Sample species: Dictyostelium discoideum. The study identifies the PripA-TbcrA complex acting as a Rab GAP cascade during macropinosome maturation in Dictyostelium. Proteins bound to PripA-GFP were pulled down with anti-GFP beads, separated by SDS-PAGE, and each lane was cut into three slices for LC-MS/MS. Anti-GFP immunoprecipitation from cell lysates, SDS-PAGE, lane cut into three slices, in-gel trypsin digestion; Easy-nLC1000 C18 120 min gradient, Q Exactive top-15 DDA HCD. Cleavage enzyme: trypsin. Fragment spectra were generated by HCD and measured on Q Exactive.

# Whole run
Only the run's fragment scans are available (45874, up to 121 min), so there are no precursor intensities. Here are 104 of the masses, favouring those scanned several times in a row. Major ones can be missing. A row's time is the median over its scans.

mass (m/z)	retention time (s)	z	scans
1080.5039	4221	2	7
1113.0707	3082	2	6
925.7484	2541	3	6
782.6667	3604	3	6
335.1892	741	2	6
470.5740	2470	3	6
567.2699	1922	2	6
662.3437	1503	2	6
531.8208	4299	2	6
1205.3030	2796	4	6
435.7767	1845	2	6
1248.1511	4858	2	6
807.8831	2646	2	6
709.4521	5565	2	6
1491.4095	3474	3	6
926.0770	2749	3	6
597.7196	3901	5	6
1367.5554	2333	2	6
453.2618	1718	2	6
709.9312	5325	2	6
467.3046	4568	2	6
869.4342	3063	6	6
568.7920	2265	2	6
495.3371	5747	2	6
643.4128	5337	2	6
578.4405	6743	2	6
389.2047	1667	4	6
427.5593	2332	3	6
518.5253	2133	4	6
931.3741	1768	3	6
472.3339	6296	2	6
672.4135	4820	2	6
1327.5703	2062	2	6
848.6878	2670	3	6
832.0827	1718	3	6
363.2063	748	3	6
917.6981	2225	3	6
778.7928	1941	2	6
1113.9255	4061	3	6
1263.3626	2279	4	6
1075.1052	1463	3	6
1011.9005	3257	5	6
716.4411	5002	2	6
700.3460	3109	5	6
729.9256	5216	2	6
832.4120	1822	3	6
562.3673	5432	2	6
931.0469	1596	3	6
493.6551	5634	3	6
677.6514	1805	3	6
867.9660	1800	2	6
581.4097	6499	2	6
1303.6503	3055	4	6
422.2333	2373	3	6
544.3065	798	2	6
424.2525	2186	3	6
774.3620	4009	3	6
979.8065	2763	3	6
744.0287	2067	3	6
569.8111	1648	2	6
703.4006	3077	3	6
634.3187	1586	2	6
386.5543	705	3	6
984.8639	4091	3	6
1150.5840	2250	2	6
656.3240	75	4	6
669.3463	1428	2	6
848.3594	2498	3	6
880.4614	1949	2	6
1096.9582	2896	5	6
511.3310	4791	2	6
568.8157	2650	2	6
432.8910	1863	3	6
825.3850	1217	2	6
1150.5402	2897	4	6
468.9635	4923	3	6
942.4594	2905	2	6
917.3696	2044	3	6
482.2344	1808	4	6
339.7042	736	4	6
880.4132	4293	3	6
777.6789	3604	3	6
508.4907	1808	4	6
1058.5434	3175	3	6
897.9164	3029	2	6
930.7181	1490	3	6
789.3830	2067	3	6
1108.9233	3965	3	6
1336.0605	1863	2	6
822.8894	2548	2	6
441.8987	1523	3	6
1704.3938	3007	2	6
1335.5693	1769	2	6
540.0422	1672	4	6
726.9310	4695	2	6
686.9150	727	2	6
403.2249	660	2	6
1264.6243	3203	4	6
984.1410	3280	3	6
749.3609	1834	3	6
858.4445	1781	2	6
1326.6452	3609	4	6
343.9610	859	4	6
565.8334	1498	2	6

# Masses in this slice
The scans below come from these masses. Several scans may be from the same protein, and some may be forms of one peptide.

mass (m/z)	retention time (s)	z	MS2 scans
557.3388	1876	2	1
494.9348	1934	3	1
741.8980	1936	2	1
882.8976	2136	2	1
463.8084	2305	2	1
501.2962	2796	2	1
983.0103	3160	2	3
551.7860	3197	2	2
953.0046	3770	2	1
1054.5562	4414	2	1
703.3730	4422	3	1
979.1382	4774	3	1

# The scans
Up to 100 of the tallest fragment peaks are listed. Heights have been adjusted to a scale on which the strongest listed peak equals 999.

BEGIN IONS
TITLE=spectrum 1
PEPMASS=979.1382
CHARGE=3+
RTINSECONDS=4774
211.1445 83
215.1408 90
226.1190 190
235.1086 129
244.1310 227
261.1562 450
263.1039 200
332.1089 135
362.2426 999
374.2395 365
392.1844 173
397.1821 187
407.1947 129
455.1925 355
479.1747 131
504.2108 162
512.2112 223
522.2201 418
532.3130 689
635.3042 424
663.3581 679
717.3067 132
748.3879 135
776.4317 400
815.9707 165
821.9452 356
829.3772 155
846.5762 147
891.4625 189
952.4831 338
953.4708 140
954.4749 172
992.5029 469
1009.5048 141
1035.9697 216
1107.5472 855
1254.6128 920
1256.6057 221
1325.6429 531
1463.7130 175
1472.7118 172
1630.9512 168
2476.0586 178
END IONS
Plausible peptides:
  DKYDILGFGPNQDFAFDTDIMGTLNK 0.99
Protein: RRM domain-containing protein (DDB_G0276005, Q552K7)
Fragment ions:
ion	m/z
y_11	1254.6128
y_10	1107.5472
y_5	532.3130
y_6	663.3581
y_12	1325.6429
y_9	992.5029
y_2	261.1562
b_5	635.3042
b_4	522.2201
y_7	776.4317
y_3	374.2395
internal-PNQD	455.1925
b_8	952.4831
b_2	244.1310
y_23-17(2+)	1256.6057
internal-DF	263.1039
b_2-18	226.1190
y_8	891.4625
internal-GPNQ	397.1821
internal-YDI	392.1844
y_13	1472.7118
b_4-18	504.2108
b_9	1009.5048
b_6	748.3879
internal-DTD	332.1089
internal-FDTD	479.1747
internal-DF-28	235.1086
b_3	407.1947
internal-TL	215.1408

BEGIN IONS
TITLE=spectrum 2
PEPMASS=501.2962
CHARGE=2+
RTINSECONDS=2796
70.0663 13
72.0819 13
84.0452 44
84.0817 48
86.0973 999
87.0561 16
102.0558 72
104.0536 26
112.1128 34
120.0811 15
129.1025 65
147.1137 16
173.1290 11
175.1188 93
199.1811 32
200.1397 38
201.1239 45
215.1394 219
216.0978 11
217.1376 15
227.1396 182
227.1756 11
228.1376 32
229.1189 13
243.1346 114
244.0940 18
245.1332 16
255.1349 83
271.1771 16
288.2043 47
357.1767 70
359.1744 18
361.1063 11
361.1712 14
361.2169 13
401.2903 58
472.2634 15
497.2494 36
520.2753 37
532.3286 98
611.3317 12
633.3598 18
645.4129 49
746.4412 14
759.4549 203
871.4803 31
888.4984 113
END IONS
Plausible peptides:
  IENLMILR 0.99
Protein: RRM domain-containing protein (DDB_G0276005, Q552K7)
Fragment ions:
ion	m/z
immonium L/I	86.0973
a_2	215.1394
y_6	759.4549
b_2	243.1346
y_7	888.4984
y_4	532.3286
y_1	175.1188
immonium E	102.0558
b_3	357.1767
y_3	401.2903
y_5	645.4129
y_2	288.2043
immonium E-18	84.0452
internal-IL-28	199.1811
y_7-17	871.4803
immonium M	104.0536
internal-NLM	359.1744
internal-EN	244.0940
internal-LM	245.1332
immonium N	87.0561
y_2-17	271.1771
internal-NLMI	472.2634
internal-LM-28	217.1376
internal-IL	227.1756
internal-EN-28	216.0978

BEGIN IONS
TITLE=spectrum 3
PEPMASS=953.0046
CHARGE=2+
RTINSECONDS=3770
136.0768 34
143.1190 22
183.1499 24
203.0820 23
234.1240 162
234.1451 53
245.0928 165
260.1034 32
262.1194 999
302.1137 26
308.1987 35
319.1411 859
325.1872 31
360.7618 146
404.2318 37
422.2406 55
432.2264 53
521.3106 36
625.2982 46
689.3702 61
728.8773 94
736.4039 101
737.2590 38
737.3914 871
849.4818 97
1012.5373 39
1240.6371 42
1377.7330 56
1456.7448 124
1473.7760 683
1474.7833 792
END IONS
Plausible peptides:
  NFGIPPLNVSQLYNNSK 0.90
Protein: RRM domain-containing protein (DDB_G0276005, Q552K7)
Fragment ions:
ion	m/z
b_2	262.1194
y_13(2+)	737.3914
b_3	319.1411
y_13 iso1	1474.7833
y_13	1473.7760
b_2-17	245.0928
a_2	234.1240
y_13-17	1456.7448
y_13-17(2+)	728.8773
internal-PPLN	422.2406
y_2	234.1451
b_4	432.2264
y_5	625.2982
a_4	404.2318
internal-PPLNV	521.3106
internal-IPP	308.1987
immonium Y	136.0768
internal-PLN	325.1872
b_3-17	302.1137

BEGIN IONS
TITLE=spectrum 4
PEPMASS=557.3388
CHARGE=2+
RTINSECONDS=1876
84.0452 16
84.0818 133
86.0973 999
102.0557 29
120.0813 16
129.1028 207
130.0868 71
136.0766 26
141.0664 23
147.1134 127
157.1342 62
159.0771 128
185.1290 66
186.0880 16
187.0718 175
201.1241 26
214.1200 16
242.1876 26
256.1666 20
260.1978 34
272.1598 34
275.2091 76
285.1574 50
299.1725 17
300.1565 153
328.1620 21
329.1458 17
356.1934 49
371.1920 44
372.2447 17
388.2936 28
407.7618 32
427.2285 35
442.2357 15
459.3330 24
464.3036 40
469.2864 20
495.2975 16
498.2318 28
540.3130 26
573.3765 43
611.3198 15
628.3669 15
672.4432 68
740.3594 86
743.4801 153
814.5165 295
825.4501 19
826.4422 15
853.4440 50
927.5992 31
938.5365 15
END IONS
Plausible peptides:
  DAIAAVNALKK 0.99
Protein: RRM domain-containing protein (DDB_G0276005, Q552K7)
Fragment ions:
ion	m/z
immonium L/I	86.0973
y_8	814.5165
y_1-18	129.1028
b_2	187.0718
b_3	300.1565
y_7	743.4801
immonium K-17	84.0818
a_2	159.0771
y_1	147.1134
y_2	275.2091
y_1-17	130.0868
y_6	672.4432
internal-AI	185.1290
internal-AI-28	157.1342
internal-AVN	285.1574
internal-AAVN	356.1934
b_4	371.1920
y_5	573.3765
y_9(2+)	464.3036
a_3	272.1598
y_8(2+)	407.7618
y_9	927.5992
y_3	388.2936
internal-LK	242.1876
y_4	459.3330
internal-AIA	256.1666
internal-NAL	299.1725
y_7(2+)	372.2447
internal-NA	186.0880
internal-VN	214.1200
b_5	442.2357

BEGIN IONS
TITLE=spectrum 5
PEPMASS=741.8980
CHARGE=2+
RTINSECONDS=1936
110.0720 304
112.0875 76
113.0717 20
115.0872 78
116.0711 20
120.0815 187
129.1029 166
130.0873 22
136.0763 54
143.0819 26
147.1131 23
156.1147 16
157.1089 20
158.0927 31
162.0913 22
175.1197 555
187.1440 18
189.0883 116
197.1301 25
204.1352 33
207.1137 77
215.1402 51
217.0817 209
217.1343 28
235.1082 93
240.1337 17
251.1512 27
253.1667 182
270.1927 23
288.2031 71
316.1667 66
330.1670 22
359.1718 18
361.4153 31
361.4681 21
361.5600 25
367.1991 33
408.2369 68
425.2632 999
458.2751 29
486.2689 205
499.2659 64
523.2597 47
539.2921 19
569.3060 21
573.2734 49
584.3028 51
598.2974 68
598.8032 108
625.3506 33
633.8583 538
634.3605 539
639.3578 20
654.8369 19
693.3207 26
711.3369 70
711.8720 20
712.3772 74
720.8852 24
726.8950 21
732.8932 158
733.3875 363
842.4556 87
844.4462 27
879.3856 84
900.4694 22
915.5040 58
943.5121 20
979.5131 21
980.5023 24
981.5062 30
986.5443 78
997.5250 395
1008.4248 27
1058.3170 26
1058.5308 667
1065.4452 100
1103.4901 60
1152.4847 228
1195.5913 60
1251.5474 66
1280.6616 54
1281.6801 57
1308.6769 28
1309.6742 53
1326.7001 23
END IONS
Plausible peptides:
  SELRPFNVDHLR 0.99
Protein: RRM domain-containing protein (DDB_G0276005, Q552K7)
Fragment ions:
ion	m/z
y_3	425.2632
b_9	1058.5308
y_1	175.1197
y_10(2+) iso1	634.3605
y_10(2+)	633.8583
y_8	997.5250
precursor-17(2+)	733.3875
immonium H	110.0720
b_2	217.0817
b_4	486.2689
immonium F	120.0815
precursor-18(2+)	732.8932
a_2	189.0883
immonium R-17	112.0875
b_6-18	712.3772
y_2	288.2031
b_10(2+)	598.2974
y_3-17	408.2369
y_8(2+)	499.2659
b_10	1195.5913
a_8	915.5040
y_4-17	523.2597
y_10-17(2+)	625.3506
y_1-17	158.0927
y_8-17 iso1	981.5062
a_4	458.2751
b_11	1308.6769
internal-HL	251.1512
y_8-17	980.5023
y_2-18	270.1927
y_7	900.4694
b_3	330.1670
y_8-18	979.5131
y_1-18	157.1089
b_8	943.5121
y_5	639.3578
b_11(2+)	654.8369
internal-PFN	359.1718

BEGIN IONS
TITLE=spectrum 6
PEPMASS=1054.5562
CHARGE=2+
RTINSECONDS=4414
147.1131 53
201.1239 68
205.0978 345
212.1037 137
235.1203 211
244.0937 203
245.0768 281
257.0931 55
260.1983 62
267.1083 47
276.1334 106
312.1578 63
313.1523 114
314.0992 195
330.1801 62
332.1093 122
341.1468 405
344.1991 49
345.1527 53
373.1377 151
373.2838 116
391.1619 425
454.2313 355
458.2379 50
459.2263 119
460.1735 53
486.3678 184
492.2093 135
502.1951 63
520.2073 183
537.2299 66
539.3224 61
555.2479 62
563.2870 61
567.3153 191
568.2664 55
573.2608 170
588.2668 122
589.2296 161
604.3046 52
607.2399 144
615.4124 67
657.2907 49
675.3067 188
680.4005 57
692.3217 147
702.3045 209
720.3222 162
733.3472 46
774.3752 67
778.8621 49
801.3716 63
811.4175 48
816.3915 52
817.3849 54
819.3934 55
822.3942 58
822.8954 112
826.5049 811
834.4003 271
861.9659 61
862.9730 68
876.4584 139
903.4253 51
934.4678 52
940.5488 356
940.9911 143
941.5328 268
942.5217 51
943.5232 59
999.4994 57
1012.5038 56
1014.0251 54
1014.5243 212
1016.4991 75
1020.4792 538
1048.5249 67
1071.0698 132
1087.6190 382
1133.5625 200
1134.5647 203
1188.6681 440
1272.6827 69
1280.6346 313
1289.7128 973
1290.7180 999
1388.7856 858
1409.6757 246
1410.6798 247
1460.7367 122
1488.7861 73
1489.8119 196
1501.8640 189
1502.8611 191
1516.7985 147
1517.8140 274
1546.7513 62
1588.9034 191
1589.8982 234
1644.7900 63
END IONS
Plausible peptides:
  FGADESIVTTFNPNELLLK 0.99
Protein: RRM domain-containing protein (DDB_G0276005, Q552K7)
Fragment ions:
ion	m/z
y_11 iso1	1290.7180
y_11	1289.7128
y_12	1388.7856
y_7	826.5049
y_10	1188.6681
b_4	391.1619
internal-PNE	341.1468
y_9	1087.6190
y_8	940.5488
internal-PNEL	454.2313
b_2	205.0978
y_14 iso1	1589.8982
b_7-18	702.3045
internal-GAD	244.0937
internal-DES-18	314.0992
internal-PNELL	567.3153
y_14	1588.9034
y_13 iso1	1502.8611
y_13	1501.8640
y_4	486.3678
b_5	520.2073
b_7	720.3222
b_6-18	589.2296
internal-GADE	373.1377
b_6	607.2399
a_5	492.2093
internal-DES	332.1093
y_3	373.2838
b_3	276.1334
y_11-17	1272.6827
y_5	615.4124
b_8-18	801.3716
b_5-18	502.1951
y_2	260.1983
internal-PNELLL	680.4005
b_8	819.3934
y_1	147.1131

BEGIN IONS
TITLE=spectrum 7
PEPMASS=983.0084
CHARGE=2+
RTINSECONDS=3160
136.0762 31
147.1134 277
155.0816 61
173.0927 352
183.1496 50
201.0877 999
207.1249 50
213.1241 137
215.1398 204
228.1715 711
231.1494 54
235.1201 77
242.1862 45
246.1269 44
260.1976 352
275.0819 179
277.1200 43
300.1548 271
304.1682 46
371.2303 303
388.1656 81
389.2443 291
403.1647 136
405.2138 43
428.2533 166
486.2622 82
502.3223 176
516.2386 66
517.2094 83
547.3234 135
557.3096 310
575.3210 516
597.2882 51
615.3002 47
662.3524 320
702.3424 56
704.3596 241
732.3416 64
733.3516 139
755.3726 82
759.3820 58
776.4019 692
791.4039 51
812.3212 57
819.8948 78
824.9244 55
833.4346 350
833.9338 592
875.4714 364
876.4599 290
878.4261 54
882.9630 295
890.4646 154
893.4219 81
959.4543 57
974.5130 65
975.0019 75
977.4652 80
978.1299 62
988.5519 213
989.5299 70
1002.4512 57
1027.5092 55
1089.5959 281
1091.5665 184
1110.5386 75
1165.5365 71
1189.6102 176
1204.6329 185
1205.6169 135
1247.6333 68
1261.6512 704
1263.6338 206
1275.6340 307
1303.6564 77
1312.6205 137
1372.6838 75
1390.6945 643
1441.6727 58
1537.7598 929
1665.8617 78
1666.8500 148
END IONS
Plausible peptides: no reliable match

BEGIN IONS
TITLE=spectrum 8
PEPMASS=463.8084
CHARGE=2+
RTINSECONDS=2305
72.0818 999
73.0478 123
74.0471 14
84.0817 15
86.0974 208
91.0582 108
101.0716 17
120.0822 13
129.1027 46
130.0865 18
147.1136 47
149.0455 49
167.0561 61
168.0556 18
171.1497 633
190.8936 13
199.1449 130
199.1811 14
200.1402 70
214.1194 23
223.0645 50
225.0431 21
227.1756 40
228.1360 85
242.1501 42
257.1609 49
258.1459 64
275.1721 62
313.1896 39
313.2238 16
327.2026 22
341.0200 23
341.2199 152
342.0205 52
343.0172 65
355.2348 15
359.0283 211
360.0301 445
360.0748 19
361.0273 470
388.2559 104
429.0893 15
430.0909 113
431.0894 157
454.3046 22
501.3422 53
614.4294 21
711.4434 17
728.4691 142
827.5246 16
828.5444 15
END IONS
Plausible peptides:
  VVNLLLQK 0.99
Protein: RRM domain-containing protein (DDB_G0276005, Q552K7)
Fragment ions:
ion	m/z
immonium V	72.0818
a_2	171.1497
immonium L/I	86.0974
internal-NLL	341.2199
y_6	728.4691
b_2	199.1449
y_3	388.2559
internal-NL	228.1360
internal-NL-28	200.1402
y_2-17	258.1459
y_2	275.1721
y_4	501.3422
y_2-18	257.1609
y_1	147.1136
y_1-18	129.1027
internal-LQ	242.1501
internal-LL	227.1756
b_3	313.1896
internal-VN	214.1194
internal-VNL	327.2026
internal-NLLL	454.3046
y_5	614.4294
y_1-17	130.0865
immonium Q	101.0716
y_6-17	711.4434
immonium K-17	84.0817
internal-LLQ	355.2348
internal-LL-28	199.1811

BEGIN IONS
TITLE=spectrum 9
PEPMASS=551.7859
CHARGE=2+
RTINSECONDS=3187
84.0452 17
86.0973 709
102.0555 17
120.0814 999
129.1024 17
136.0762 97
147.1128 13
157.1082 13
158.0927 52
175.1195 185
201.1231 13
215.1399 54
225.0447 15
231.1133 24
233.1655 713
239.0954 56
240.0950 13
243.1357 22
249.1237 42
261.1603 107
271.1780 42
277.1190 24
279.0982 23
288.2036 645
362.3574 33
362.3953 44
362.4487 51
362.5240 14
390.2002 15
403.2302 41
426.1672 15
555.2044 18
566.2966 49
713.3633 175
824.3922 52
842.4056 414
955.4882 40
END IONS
Plausible peptides:
  FIEFYDIR 0.99
Protein: RRM domain-containing protein (DDB_G0276005, Q552K7)
Fragment ions:
ion	m/z
immonium F	120.0814
a_2	233.1655
immonium L/I	86.0973
y_2	288.2036
y_6	842.4056
y_1	175.1195
y_5	713.3633
b_2	261.1603
immonium Y	136.0762
internal-IE-28	215.1399
y_6-18	824.3922
y_1-17	158.0927
y_4	566.2966
y_2-17	271.1780
internal-EF-28	249.1237
y_3	403.2302
y_7	955.4882
internal-EF	277.1190
internal-YD	279.0982
internal-IE	243.1357
immonium E	102.0555
immonium E-18	84.0452
internal-FYD	426.1672
b_3	390.2002
y_1-18	157.1082

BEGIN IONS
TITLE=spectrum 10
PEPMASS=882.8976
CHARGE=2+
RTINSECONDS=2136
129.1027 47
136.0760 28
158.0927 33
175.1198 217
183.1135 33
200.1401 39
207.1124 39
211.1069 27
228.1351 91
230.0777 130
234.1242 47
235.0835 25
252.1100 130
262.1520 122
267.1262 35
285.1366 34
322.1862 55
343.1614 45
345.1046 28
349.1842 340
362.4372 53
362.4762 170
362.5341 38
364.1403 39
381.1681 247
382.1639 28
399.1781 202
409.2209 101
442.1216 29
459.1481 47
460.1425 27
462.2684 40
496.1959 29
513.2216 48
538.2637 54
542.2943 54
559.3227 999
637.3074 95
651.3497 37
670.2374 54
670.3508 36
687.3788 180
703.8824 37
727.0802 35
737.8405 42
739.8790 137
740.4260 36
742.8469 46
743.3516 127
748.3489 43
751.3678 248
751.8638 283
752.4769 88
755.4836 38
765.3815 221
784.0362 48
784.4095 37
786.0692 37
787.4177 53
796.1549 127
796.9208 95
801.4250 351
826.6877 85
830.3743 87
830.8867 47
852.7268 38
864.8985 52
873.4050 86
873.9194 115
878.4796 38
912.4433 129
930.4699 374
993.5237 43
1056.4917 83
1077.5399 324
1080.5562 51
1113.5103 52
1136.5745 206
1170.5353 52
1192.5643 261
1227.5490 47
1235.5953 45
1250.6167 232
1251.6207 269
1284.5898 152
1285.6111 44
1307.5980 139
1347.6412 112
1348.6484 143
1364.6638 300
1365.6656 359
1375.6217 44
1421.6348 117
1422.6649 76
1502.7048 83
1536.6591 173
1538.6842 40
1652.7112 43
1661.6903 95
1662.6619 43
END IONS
Plausible peptides:
  INDNDDFENQPLSSR selected as M+1 0.99
Protein: RRM domain-containing protein (DDB_G0276005, Q552K7)
Fragment ions:
ion	m/z
y_5	559.3227
y_8	930.4699
y_7	801.4250
y_3	349.1842
y_9	1077.5399
y_10	1192.5643
y_1	175.1198
y_6	687.3788
y_13	1536.6591
y_11	1307.5980
y_2	262.1520
y_12	1421.6348
b_2	228.1351
b_6-17	670.2374
y_5-17	542.2943
internal-NDND	459.1481
b_3	343.1614
y_4	462.2684
a_2	200.1401
y_6-17	670.3508
y_1-17	158.0927
internal-DND	345.1046
b_2-17	211.1069

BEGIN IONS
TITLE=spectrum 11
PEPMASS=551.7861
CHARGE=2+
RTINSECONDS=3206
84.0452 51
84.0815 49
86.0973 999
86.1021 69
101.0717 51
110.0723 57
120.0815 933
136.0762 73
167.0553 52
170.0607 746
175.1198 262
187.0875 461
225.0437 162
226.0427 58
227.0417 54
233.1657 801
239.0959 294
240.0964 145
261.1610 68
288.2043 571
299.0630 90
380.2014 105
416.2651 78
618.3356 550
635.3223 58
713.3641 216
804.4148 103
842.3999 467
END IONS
The same precursor as scan 9 and at about the same time. The peaks in common include scan 9's b_2, y_1, y_2, y_5 and y_6.
Plausible peptides:
  FIEFYDIR 0.95
Protein: RRM domain-containing protein (DDB_G0276005, Q552K7)
Fragment ions:
ion	m/z
immonium L/I	86.0973
immonium F	120.0815
a_2	233.1657
y_2	288.2043
y_6	842.3999
y_1	175.1198
y_5	713.3641
immonium Y	136.0762
b_2	261.1610
immonium E-18	84.0452

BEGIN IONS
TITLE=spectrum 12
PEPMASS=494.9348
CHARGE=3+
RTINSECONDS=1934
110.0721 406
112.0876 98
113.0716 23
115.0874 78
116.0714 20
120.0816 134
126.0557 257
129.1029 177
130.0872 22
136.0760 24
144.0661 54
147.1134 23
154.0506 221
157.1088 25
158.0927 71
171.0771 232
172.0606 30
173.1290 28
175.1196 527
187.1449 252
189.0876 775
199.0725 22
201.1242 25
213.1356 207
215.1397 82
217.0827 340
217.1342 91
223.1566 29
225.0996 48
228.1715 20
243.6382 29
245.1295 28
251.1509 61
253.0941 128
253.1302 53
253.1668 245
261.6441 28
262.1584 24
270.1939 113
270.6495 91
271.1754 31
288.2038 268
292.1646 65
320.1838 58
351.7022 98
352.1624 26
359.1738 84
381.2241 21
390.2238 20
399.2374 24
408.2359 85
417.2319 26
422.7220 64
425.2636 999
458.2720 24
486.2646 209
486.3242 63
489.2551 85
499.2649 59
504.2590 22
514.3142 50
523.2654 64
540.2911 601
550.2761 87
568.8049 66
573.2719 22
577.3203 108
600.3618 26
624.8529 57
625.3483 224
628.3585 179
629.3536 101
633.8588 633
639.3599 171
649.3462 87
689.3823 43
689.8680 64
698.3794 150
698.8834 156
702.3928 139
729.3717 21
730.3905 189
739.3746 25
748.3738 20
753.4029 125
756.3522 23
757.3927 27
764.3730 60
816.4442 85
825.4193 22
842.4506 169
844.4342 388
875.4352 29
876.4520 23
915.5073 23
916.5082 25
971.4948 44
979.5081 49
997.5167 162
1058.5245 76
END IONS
Same neutral mass as scan 5, at another charge and at about the same time. Shared peaks include that scan's b_9, y_1, y_2, y_3, y_5, y_8, y_8(2+) and y_10(2+).
Plausible peptides:
  SELRPFNVDHLR 0.99
Protein: RRM domain-containing protein (DDB_G0276005, Q552K7)
Fragment ions:
ion	m/z
y_3	425.2636
a_2	189.0876
y_10(2+)	633.8588
y_4	540.2911
y_1	175.1196
immonium H	110.0721
b_7	844.4342
b_2	217.0827
y_2	288.2038
y_10-17(2+)	625.3483
b_4	486.2646
y_3(2+)	213.1356
b_6	730.3905
y_5	639.3599
y_8	997.5167
y_11(2+) iso1	698.8834
y_11(2+)	698.3794
a_6	702.3928
immonium F	120.0816
internal-DH	253.0941
y_6	753.4029
y_2-18	270.1939
y_9(2+)	577.3203
immonium R-17	112.0876
internal-PF-28	217.1342
y_4(2+)	270.6495
a_7	816.4442
y_3-17	408.2359
precursor-17(3+)	489.2551
internal-PFN	359.1738
b_9	1058.5245
y_1-17	158.0927
y_9-17(2+)	568.8049
b_5(2+)	292.1646
b_7(2+)	422.7220
y_11-17(2+)	689.8680
y_4-17	523.2654
internal-HL	251.1509
y_8(2+)	499.2649
y_5(2+)	320.1838
y_10-18(2+)	624.8529
internal-LRPF	514.3142
y_8-18	979.5081
internal-DH-28	225.0996
y_11-18(2+)	689.3823
y_2-17	271.1754
internal-HL-28	223.1566
b_4(2+)	243.6382
y_4-18(2+)	261.6441
internal-PF	245.1295
internal-VDH	352.1624
y_1-18	157.1088
a_4	458.2720
internal-ELR	399.2374
internal-PFNVD	573.2719
b_2-18	199.0725
internal-ELR-18	381.2241

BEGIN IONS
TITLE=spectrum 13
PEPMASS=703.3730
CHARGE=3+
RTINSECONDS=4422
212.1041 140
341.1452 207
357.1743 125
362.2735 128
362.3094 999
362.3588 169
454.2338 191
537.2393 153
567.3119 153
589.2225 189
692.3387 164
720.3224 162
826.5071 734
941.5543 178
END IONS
Plausible peptides:
  FGADESIVTTFNPNELLLK 0.60
Protein: RRM domain-containing protein (DDB_G0276005, Q552K7), if the peptide is right
Fragment ions:
ion	m/z
y_7	826.5071
internal-PNE	341.1452
b_6-18	589.2225
b_7	720.3224
internal-PNELL	567.3119
internal-NEL	357.1743

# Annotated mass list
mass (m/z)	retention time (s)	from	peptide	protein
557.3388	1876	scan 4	DAIAAVNALKK	RRM domain-containing protein (Q552K7)
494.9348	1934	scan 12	SELRPFNVDHLR	RRM domain-containing protein (Q552K7)
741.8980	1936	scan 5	SELRPFNVDHLR	RRM domain-containing protein (Q552K7)
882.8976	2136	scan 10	INDNDDFENQPLSSR selected as M+1	RRM domain-containing protein (Q552K7)
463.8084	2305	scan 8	VVNLLLQK	RRM domain-containing protein (Q552K7)
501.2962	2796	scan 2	IENLMILR	RRM domain-containing protein (Q552K7)
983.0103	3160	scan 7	unknown	-
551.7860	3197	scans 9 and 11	FIEFYDIR	RRM domain-containing protein (Q552K7)
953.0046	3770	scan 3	NFGIPPLNVSQLYNNSK	RRM domain-containing protein (Q552K7)
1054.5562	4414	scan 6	FGADESIVTTFNPNELLLK	RRM domain-containing protein (Q552K7)
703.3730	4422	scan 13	FGADESIVTTFNPNELLLK (uncertain)	RRM domain-containing protein (Q552K7), if the peptide is right
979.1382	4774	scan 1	DKYDILGFGPNQDFAFDTDIMGTLNK	RRM domain-containing protein (Q552K7)

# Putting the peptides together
- Scans 1, 2, 3, 4, 5, 6, 8, 9, 10, 11 and 12: 9 peptides of RRM domain-containing protein (DDB_G0276005, Q552K7). These scans cover residues 135-160, 1116-1135, 1147-1154, 1318-1336, 1556-1574, 1624-1638 and 1714-1730 of its 1984 residues. Scan 13 may belong here too.